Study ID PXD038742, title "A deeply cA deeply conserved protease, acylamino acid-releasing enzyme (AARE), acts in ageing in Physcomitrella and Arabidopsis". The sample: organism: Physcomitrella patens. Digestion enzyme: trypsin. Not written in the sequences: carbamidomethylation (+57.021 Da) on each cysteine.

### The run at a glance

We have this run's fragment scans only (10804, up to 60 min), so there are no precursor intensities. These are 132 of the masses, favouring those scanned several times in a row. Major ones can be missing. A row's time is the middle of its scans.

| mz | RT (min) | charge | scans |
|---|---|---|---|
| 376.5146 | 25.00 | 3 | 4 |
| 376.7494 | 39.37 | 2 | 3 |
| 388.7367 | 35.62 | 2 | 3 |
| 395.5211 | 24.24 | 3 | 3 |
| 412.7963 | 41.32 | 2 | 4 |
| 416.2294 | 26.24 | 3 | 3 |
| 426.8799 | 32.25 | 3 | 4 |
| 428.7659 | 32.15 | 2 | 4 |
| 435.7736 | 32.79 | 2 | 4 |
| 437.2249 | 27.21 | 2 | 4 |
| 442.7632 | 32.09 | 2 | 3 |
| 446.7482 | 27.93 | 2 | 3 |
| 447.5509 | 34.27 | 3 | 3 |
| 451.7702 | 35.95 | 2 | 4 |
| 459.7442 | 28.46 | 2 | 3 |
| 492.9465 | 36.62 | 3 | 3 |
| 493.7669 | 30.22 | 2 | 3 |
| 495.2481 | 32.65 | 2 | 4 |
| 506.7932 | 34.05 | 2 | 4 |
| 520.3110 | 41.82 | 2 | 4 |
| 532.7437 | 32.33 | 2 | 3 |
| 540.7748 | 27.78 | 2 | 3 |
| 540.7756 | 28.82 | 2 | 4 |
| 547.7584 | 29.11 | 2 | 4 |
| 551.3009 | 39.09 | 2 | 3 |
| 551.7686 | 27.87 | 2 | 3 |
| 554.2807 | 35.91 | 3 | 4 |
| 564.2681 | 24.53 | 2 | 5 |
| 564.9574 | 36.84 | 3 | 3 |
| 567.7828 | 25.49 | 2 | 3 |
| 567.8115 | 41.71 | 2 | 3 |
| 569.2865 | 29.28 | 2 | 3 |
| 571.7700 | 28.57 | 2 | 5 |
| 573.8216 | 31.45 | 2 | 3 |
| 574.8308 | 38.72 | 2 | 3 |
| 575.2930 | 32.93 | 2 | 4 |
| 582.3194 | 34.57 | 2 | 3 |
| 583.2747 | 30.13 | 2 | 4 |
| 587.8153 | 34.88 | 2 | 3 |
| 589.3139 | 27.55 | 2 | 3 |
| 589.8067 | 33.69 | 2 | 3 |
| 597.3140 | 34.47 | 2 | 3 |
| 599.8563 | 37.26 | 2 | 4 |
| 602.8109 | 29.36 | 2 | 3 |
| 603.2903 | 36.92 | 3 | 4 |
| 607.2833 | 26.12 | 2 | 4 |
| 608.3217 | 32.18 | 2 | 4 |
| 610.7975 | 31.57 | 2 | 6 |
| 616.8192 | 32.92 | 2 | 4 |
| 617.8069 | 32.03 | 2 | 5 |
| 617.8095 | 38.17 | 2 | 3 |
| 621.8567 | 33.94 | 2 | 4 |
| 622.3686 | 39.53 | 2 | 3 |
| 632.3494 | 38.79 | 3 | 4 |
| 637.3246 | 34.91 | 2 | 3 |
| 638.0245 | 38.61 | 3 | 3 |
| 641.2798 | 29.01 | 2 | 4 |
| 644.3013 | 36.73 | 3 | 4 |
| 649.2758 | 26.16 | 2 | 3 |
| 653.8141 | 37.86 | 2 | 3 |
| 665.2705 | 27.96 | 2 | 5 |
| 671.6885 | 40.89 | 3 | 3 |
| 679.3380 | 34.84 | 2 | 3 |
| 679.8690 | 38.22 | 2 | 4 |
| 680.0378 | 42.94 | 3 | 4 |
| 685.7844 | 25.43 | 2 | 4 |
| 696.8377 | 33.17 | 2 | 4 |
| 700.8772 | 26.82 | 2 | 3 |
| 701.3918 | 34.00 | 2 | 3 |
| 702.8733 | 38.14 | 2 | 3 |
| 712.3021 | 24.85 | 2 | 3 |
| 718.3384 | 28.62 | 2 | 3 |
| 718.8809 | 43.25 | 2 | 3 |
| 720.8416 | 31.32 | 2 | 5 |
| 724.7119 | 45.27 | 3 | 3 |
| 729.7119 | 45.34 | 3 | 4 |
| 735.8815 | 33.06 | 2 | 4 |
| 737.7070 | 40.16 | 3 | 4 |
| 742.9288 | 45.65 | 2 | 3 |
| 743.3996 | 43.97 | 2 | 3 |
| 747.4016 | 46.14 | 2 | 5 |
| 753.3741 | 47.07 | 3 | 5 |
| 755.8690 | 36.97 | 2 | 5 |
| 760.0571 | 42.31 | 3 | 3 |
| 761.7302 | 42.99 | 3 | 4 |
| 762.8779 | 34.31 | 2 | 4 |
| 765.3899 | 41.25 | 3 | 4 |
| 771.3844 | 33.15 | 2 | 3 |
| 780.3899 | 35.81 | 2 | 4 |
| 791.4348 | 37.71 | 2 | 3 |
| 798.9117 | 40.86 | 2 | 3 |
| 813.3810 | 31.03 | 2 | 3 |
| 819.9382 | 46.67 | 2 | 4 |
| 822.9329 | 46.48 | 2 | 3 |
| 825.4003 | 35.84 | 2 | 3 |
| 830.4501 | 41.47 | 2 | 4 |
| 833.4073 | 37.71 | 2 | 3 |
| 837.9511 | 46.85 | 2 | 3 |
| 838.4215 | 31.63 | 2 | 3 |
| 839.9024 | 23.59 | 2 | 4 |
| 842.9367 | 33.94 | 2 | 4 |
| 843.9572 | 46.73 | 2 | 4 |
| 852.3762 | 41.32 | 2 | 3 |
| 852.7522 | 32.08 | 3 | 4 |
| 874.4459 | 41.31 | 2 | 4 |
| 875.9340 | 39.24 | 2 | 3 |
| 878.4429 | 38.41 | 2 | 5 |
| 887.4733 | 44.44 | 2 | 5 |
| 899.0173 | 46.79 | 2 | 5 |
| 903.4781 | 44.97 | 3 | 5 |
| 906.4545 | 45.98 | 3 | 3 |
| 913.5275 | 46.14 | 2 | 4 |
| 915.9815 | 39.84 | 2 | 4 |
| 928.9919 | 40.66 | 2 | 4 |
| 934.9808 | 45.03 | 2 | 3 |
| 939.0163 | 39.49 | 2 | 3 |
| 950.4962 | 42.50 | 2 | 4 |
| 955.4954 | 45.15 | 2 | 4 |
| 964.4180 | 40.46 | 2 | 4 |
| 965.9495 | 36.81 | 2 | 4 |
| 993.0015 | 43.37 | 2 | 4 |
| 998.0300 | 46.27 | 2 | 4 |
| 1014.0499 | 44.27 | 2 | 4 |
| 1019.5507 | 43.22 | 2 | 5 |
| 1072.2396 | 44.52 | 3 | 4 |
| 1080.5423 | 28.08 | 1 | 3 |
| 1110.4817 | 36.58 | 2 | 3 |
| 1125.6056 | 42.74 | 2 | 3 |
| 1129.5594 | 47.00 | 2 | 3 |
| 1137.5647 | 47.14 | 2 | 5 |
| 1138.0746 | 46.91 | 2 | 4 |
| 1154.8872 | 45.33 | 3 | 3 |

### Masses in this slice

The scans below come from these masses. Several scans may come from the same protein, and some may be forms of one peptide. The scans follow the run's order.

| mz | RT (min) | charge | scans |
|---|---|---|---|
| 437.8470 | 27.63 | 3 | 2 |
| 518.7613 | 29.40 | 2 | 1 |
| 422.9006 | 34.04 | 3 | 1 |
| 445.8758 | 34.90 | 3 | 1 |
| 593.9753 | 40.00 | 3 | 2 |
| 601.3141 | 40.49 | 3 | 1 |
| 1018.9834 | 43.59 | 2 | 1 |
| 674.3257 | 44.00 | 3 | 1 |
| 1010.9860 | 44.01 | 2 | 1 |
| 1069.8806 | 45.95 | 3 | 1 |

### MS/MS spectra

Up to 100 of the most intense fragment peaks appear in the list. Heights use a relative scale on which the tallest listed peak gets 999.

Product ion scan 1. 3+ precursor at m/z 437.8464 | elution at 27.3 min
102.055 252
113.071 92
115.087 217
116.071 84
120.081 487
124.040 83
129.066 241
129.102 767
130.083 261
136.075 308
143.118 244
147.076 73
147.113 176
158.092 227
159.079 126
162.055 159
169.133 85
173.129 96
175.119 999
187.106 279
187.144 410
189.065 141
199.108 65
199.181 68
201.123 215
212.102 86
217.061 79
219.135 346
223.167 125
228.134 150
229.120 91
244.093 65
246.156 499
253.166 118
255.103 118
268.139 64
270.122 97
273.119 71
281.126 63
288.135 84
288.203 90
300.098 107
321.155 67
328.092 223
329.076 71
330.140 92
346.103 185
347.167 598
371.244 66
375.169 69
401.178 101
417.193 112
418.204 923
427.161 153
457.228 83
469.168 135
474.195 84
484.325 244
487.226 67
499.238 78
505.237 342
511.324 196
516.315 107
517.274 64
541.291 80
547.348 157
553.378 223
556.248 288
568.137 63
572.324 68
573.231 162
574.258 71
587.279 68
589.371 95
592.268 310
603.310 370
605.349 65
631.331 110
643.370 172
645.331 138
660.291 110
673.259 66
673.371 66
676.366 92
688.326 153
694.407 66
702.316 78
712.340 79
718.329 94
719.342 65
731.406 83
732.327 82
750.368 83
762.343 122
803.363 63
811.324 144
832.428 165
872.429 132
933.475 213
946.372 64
Sequence: unknown

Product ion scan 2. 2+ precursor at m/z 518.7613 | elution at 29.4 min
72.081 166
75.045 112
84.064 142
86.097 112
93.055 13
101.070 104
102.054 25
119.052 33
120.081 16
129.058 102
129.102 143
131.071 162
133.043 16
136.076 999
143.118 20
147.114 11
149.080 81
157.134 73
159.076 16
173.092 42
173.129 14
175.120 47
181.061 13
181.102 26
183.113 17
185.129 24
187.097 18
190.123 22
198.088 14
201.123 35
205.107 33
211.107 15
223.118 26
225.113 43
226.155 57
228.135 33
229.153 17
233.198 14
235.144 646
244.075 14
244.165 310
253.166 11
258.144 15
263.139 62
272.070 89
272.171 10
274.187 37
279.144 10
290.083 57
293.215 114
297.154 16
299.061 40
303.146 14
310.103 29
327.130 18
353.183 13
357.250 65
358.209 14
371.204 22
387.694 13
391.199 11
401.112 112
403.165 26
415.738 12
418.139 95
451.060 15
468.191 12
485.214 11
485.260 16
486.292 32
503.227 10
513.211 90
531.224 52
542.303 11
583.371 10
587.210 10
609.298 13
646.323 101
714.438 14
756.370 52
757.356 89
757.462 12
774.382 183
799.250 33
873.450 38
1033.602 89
Sequence: YVQCELPK
Probability correct: 99%
Interpreted peaks:
72.08	imm V
86.10	imm L/I
101.07	imm Q
102.05	imm E
129.10	y1-H2O
133.04	imm C(cam)
136.08	imm Y
147.11	y1
226.16	y2-H2O
228.14	int. VQ
235.14	a2
244.17	y2
263.14	b2
272.07	int. CE-H2O
290.08	int. CE
357.25	y3
387.69	y6++
391.20	b3
403.17	int. CEL
418.14	int. QCE
486.29	y4
531.22	int. QCEL
646.32	y5
756.37	y6-H2O
757.36	y6-NH3
774.38	y6
873.45	y7

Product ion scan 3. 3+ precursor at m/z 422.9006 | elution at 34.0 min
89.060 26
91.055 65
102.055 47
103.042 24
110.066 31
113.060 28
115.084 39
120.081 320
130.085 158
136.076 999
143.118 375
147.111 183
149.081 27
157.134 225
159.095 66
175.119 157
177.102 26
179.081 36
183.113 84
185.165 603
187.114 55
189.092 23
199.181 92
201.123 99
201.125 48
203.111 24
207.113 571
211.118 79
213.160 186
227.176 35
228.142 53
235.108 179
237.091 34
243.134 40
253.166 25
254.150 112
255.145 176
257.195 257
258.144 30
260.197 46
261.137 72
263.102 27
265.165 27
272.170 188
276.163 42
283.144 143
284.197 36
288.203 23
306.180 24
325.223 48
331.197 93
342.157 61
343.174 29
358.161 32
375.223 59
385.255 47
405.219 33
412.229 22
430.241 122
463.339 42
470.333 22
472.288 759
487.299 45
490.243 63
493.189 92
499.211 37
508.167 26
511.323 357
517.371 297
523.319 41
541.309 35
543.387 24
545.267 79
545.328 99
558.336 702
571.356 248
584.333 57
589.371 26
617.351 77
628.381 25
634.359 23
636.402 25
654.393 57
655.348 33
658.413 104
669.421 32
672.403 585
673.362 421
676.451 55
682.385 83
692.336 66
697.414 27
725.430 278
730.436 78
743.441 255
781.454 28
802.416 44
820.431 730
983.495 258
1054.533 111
Sequence: VLAYFDARPSK
Probability correct: 99%
Interpreted peaks:
120.08	imm F
130.09	y1-NH3
136.08	imm Y
147.11	y1
185.17	a2
213.16	b2
284.20	b3
331.20	y3
343.17	int. DAR
412.23	int. ARPS
487.30	y4
490.24	int. FDAR
541.31	y5-NH3
558.34	y5
655.35	y6-H2O
673.36	y6
802.42	y7-H2O
820.43	y7
983.50	y8
1054.53	y9

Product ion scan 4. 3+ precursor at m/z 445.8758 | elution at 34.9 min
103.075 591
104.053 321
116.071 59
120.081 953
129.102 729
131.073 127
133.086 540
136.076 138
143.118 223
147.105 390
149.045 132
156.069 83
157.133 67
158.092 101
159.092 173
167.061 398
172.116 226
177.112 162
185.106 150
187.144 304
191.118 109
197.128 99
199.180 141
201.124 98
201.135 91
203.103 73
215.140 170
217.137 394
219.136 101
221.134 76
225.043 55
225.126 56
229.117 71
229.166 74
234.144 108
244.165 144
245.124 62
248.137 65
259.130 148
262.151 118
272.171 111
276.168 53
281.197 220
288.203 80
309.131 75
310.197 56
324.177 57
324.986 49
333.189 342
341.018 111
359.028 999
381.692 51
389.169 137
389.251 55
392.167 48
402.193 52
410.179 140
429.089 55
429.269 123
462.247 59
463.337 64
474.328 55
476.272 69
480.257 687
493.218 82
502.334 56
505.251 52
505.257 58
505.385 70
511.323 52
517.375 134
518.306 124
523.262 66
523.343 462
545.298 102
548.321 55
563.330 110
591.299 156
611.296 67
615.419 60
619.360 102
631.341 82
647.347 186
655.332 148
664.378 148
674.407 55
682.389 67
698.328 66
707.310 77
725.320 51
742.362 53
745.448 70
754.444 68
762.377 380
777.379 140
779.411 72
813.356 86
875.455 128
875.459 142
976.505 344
Sequence: GHNTIDSMFASR
Probability correct: 99%
Interpreted peaks:
104.05	imm M
120.08	imm F
158.09	y1-NH3
245.12	y2-NH3
262.15	y2
309.13	b3
333.19	y3
392.17	b4-H2O
410.18	b4
462.25	y4-H2O
480.26	y4
493.22	b9-H2O++
505.25	b5-H2O
523.26	b5
611.30	y5
698.33	y6
707.31	b7-H2O
725.32	b7
813.36	y7
Likely also present: MLLTLDEKNTR (3+), giving y2 276.17, y4 518.31, y5 647.35, y6 762.38, y7 875.46, y8 976.51

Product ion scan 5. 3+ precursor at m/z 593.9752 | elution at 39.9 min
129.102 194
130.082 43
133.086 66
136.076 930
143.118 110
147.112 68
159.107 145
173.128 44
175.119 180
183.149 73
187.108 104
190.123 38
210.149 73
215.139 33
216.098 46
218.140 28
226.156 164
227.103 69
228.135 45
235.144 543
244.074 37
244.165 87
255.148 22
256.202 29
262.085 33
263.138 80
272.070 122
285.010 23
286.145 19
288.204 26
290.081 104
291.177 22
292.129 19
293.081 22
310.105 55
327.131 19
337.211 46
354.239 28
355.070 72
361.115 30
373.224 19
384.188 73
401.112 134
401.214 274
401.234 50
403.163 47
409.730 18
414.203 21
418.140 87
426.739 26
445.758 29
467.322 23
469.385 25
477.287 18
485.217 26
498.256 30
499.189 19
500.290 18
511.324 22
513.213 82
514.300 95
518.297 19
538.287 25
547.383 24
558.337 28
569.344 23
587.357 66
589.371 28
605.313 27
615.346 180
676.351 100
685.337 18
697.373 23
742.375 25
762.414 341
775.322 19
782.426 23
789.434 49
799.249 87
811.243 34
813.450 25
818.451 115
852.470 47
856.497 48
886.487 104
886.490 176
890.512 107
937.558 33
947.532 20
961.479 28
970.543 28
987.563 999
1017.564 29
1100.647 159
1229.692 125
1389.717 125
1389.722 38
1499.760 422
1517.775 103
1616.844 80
Relative to scan 2, this peptide measures about 743.40 Da heavier. The peaks in common include that scan's b2. Moved by the same mass: that scan's y1 to 890.51 (y7 here), y2 to 987.56 (y8 here), y3 to 1100.65 (y9 here), y4 to 1229.69 (y10 here), y5 to 1389.72 (y11 here).
Sequence: YVQCELPKFTIPER
Probability correct: 99%
Interpreted peaks:
136.08	imm Y
175.12	y1
215.14	int. TI
226.16	int. PK
227.10	int. PE
228.14	int. VQ
235.14	a2
262.09	int. CE-CO
263.14	b2
272.07	int. CE-H2O
290.08	int. CE
373.22	int. PKF
384.19	y3-NH3
401.21	y3
403.16	int. CEL
418.14	int. QCE
445.76	y7++
514.30	y4
587.36	int. PKFTI
615.35	y5
762.41	y6
890.51	y7
970.54	y8-NH3
987.56	y8
1100.65	y9
1229.69	y10
1389.72	y11
1499.76	y12-H2O
1517.78	y12
1616.84	y13
Likely also present: SVLPIATDLEK (2+), giving y1 147.11, b2 187.11, y5 605.31, y6 676.35, y7 789.43, y8 886.49

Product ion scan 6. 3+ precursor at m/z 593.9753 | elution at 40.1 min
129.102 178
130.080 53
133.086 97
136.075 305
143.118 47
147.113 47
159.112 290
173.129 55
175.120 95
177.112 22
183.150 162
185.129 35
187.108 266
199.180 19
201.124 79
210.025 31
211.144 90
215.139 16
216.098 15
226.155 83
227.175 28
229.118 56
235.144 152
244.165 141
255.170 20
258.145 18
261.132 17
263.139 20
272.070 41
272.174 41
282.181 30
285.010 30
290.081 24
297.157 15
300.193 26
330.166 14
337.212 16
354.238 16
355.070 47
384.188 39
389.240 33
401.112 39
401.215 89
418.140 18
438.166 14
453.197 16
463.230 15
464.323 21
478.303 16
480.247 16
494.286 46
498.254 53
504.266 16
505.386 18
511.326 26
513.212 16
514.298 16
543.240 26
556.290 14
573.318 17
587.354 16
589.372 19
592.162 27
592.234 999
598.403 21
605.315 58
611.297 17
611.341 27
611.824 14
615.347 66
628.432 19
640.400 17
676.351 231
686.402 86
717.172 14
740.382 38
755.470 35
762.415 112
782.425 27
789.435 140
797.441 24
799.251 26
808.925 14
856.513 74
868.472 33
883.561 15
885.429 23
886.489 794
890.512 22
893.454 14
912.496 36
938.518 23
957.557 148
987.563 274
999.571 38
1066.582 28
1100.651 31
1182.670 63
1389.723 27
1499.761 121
The same precursor as scan 5 and at about the same time. Recurring here: scan 5's y3, y4, y5, y6, y7, y8, y9 and y11.
Sequence: YVQCELPKFTIPER
Probability correct: 99%
Interpreted peaks:
136.08	imm Y
175.12	y1
235.14	a2
263.14	b2
384.19	y3-NH3
401.22	y3
418.14	int. QCE
494.29	y8++
514.30	y4
587.35	int. PKFTI
615.35	y5
762.42	y6
808.93	y13++
890.51	y7
987.56	y8
1100.65	y9
1389.72	y11
1499.76	y12-H2O
Likely also present: SVLPIATDLEK (2+), giving y1 147.11, b2 187.11, b3 300.19, y3 389.24, y4 504.27, y5 605.32, y6 676.35, y7 789.44, b8 797.44, y8 886.49, y9 999.57

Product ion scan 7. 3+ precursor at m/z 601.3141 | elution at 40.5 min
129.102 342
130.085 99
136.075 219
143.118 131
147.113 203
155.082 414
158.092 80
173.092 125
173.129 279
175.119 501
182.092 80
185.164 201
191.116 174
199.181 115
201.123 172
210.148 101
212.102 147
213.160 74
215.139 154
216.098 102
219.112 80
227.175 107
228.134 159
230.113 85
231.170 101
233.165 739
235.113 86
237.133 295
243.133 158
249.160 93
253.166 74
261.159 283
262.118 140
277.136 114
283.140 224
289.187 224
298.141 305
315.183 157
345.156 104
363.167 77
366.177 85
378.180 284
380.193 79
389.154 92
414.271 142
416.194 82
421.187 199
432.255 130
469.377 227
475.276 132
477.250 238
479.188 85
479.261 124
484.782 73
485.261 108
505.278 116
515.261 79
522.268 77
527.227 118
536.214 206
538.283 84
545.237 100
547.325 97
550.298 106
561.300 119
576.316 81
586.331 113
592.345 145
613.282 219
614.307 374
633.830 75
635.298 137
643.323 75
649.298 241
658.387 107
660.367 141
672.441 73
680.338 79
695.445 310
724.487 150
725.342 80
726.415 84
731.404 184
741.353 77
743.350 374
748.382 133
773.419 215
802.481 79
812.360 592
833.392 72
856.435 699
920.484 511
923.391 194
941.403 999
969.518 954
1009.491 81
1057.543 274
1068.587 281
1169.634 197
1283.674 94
Sequence: ATQAFNTVILEHVACK
Probability correct: 99%
Interpreted peaks:
129.10	y1-H2O
130.09	y1-NH3
147.11	y1
155.08	b2-H2O
173.09	b2
283.14	b3-H2O
345.16	int. FNT-H2O
363.17	int. FNT
366.18	int. EHV
378.18	y3
380.19	int. LEH
477.25	y4
479.26	int. LEHV
485.26	y8++
576.32	y10-H2O++
614.31	y5
633.83	y11-NH3++
725.34	y6-H2O
743.35	y6
856.44	y7
969.52	y8
1068.59	y9
1169.63	y10
1283.67	y11

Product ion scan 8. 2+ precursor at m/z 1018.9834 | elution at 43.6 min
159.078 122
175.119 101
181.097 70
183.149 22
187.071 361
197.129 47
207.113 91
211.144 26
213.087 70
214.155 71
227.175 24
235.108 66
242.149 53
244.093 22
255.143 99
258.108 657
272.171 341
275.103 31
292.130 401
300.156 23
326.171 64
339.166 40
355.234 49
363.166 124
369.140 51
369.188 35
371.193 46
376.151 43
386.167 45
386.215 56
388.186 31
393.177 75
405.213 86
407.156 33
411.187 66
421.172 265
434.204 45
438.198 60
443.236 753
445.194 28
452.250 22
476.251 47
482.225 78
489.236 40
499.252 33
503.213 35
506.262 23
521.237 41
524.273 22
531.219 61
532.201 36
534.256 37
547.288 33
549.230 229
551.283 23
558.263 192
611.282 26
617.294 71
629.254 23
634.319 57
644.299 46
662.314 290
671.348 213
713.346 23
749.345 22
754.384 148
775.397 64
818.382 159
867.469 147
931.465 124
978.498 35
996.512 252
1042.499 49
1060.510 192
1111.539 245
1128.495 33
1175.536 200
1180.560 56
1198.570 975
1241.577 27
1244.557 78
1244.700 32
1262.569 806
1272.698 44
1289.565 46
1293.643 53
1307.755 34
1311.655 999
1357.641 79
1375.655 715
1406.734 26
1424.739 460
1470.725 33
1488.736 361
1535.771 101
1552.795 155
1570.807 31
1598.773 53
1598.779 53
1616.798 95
Sequence: DAAYQIISDELM(ox)LDGNPR
Probability correct: 99%
Interpreted peaks:
159.08	a2
175.12	y1
187.07	b2
207.11	int. AY-CO
214.16	int. QI-CO
227.18	int. II
235.11	int. AY
242.15	int. QI
255.14	y2-NH3
258.11	b3
272.17	y2
292.13	int. YQ
355.23	int. QII
363.17	int. AYQ
369.19	y3-NH3
376.15	int. M(ox)LD
386.22	y3
393.18	a4
405.21	int. YQI
421.17	b4
434.20	int. AAYQ
443.24	y4
445.19	int. ISDE
476.25	int. AYQI
489.24	int. LM(ox)LD
521.24	a5
531.22	b5-H2O
532.20	b5-NH3
549.23	b5
558.26	y5
634.32	a6
644.30	b6-H2O
662.31	b6
671.35	y6
754.38	y7-CH4SO
775.40	b7
818.38	y7
867.47	y8-CH4SO
931.47	y8
996.51	y9-CH4SO
1042.50	y9-H2O
1060.51	y9
1111.54	y10-CH4SO
1175.54	y10
1198.57	y11-CH4SO
1244.56	y11-H2O
1262.57	y11
1311.66	y12-CH4SO
1357.64	y12-H2O
1375.66	y12
1424.74	y13-CH4SO
1470.73	y13-H2O
1488.74	y13
1552.80	y14-CH4SO
1598.78	y14-H2O
1616.80	y14

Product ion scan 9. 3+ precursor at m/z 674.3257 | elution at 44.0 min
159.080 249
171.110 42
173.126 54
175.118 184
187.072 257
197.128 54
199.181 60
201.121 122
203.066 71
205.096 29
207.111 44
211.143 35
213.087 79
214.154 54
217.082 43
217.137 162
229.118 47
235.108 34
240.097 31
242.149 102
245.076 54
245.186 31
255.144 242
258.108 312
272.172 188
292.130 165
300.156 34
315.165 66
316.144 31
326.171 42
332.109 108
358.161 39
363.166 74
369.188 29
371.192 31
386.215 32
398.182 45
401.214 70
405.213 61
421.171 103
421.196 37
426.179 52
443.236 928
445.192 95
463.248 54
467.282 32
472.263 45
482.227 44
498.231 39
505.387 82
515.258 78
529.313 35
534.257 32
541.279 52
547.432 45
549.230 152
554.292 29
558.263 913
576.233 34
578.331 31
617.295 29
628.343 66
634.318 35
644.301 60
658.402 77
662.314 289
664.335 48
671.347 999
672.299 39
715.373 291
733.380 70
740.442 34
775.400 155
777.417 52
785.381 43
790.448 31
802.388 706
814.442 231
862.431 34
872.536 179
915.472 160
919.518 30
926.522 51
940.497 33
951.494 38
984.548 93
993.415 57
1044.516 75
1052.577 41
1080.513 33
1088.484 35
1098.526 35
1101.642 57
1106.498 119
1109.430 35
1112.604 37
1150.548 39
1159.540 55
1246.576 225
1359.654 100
Against scan 8, the neutral mass is about 16.00 Da lighter. The peaks in common include scan 8's b6, b7, y1, y2, y3, y4, y5 and y6. Shifted by that mass: that scan's y7 to 802.39, y8 to 915.47, y9 to 1044.52, y10 to 1159.54, y11 to 1246.58.
Sequence: DAAYQIISDELMLDGNPR
Probability correct: 99%
Interpreted peaks:
175.12	y1
187.07	b2
203.07	int. SD
207.11	int. AY-CO
214.15	int. QI-CO
217.08	int. DE-CO
229.12	int. LD
235.11	int. AY
240.10	b3-H2O
242.15	int. QI
245.08	int. DE
255.14	y2-NH3
258.11	b3
272.17	y2
292.13	int. YQ
332.11	int. SDE
358.16	int. DEL
363.17	int. AYQ
369.19	y3-NH3
386.22	y3
405.21	int. YQI
421.17	b4
443.24	y4
445.19	int. ISDE
549.23	b5
558.26	y5
634.32	a6
644.30	b6-H2O
662.31	b6
671.35	y6
775.40	b7
802.39	y7
862.43	b8
915.47	y8
1044.52	y9
1088.48	b10-H2O
1106.50	b10
1159.54	y10
1246.58	y11
1359.65	y12

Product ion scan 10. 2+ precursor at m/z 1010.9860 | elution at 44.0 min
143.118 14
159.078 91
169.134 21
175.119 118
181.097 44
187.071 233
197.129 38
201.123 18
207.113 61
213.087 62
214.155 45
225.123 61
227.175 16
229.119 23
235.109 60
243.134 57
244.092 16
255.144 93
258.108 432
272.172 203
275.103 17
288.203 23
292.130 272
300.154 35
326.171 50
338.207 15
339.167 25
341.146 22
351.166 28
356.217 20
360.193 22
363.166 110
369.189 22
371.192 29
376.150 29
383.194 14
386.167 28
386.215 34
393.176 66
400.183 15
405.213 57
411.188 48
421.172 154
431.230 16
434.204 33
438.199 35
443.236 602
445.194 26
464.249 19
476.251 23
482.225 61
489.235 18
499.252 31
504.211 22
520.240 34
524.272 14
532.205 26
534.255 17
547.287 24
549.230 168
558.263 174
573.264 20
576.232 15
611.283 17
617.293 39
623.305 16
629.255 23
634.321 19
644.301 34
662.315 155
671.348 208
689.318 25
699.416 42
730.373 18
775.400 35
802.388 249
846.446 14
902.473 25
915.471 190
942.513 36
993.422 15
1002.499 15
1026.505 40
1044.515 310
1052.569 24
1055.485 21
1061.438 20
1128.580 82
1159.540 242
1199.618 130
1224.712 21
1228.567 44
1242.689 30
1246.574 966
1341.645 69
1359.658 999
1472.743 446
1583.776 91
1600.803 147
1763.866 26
The same neutral mass as scan 9, at another charge and at about the same time. The peaks in common include scan 9's y5, y6, y7, y8, y9, y10, y11 and y12.
Sequence: DAAYQIISDELMLDGNPR
Probability correct: 99%
Interpreted peaks:
159.08	a2
175.12	y1
187.07	b2
201.12	int. IS
207.11	int. AY-CO
225.12	int. EL-H2O
227.18	int. II
229.12	int. LD
235.11	int. AY
243.13	int. EL
255.14	y2-NH3
258.11	b3
272.17	y2
292.13	int. YQ
363.17	int. AYQ
369.19	y3-NH3
386.22	y3
393.18	a4
400.18	int. LDGN
405.21	int. YQI
421.17	b4
434.20	int. AAYQ
443.24	y4
445.19	int. ISDE
476.25	int. AYQI
532.21	b5-NH3
549.23	b5
558.26	y5
634.32	a6
644.30	b6-H2O
662.32	b6
671.35	y6
775.40	b7
802.39	y7
915.47	y8
1026.51	y9-H2O
1044.52	y9
1159.54	y10
1228.57	y11-H2O
1246.57	y11
1341.65	y12-H2O
1359.66	y12
1472.74	y13
1583.78	y14-NH3
1600.80	y14
1763.87	y15

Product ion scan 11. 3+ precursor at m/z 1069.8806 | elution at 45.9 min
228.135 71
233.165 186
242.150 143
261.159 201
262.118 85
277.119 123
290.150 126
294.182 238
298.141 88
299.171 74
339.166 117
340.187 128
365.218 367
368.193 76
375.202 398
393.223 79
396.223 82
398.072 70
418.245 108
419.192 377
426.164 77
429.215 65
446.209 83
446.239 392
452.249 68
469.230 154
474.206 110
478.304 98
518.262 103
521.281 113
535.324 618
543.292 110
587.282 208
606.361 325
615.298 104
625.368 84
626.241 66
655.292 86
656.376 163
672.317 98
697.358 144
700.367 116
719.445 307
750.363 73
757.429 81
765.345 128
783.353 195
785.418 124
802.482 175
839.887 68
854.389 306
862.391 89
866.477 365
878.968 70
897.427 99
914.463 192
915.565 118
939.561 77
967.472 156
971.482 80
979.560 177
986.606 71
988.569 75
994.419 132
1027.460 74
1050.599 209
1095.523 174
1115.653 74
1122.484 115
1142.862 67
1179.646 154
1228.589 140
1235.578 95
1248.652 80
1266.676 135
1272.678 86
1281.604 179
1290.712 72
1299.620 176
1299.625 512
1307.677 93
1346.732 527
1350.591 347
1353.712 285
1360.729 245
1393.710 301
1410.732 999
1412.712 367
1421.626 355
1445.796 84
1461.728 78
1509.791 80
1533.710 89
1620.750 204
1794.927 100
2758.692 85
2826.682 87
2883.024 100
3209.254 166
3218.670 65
Sequence: LFNAPIEEGEQAIGAGTVGSSEAIM(ox)LAGLAFK
Probability correct: 99%
Interpreted peaks:
233.17	a2
242.15	int. AIG
261.16	b2
262.12	int. FN
294.18	y2
299.17	int. IGAG
340.19	int. PIE
365.22	y3
375.20	b3
396.22	int. NAPI
418.25	a4
429.22	b4-NH3
446.24	b4
469.23	int. PIEE
478.30	y4
535.32	y5
543.29	b5
606.36	y6
655.29	int. PIEEGE
656.38	b6
697.36	y14-NH3++
719.45	y7
757.43	a7
785.42	b7
802.48	y8-CH4SO
866.48	y8
897.43	b8-NH3
914.46	b8
915.57	y9-CH4SO
971.48	b9
979.56	y9
986.61	y10-CH4SO
1050.60	y10
1179.65	y11
1228.59	b11
1266.68	y12
1281.60	b12-H2O
1299.62	b12
1346.73	y14-CH4SO
1353.71	y13
1393.71	y14-NH3
1410.73	y14
1412.71	b13
1445.80	y15-CH4SO
1509.79	y15

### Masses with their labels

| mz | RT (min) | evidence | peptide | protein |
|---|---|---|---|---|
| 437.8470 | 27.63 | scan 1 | unassigned | - |
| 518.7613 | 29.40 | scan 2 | YVQCELPK | Glutamate decarboxylase (A0A2K1J524) |
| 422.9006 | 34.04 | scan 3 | VLAYFDARPSK | Glutamate decarboxylase (A0A2K1J524) |
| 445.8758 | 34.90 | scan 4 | GHNTIDSMFASR | Glutamate decarboxylase (A0A2K1J524) |
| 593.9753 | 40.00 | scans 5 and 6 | YVQCELPKFTIPER | Glutamate decarboxylase (A0A2K1J524) |
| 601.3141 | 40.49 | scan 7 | ATQAFNTVILEHVACK | Glutamate decarboxylase (A0A2K1J524) |
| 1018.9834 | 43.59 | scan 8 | DAAYQIISDELM(ox)LDGNPR | Glutamate decarboxylase (A0A2K1J524) |
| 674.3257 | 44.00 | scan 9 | DAAYQIISDELMLDGNPR | Glutamate decarboxylase (A0A2K1J524) |
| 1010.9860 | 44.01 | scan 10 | DAAYQIISDELMLDGNPR | Glutamate decarboxylase (A0A2K1J524) |
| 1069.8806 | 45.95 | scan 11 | LFNAPIEEGEQAIGAGTVGSSEAIM(ox)LAGLAFK | Glutamate decarboxylase (A0A2K1J524) |

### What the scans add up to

- Scans 2, 3, 4, 5, 6, 7, 8, 9, 10 and 11: 7 peptides of Glutamate decarboxylase (LOC112294445, A0A2K1J524, Physcomitrium patens). These scans cover residues 14-39, 44-61, 111-142, 444-454 and 483-498 of its 526 residues.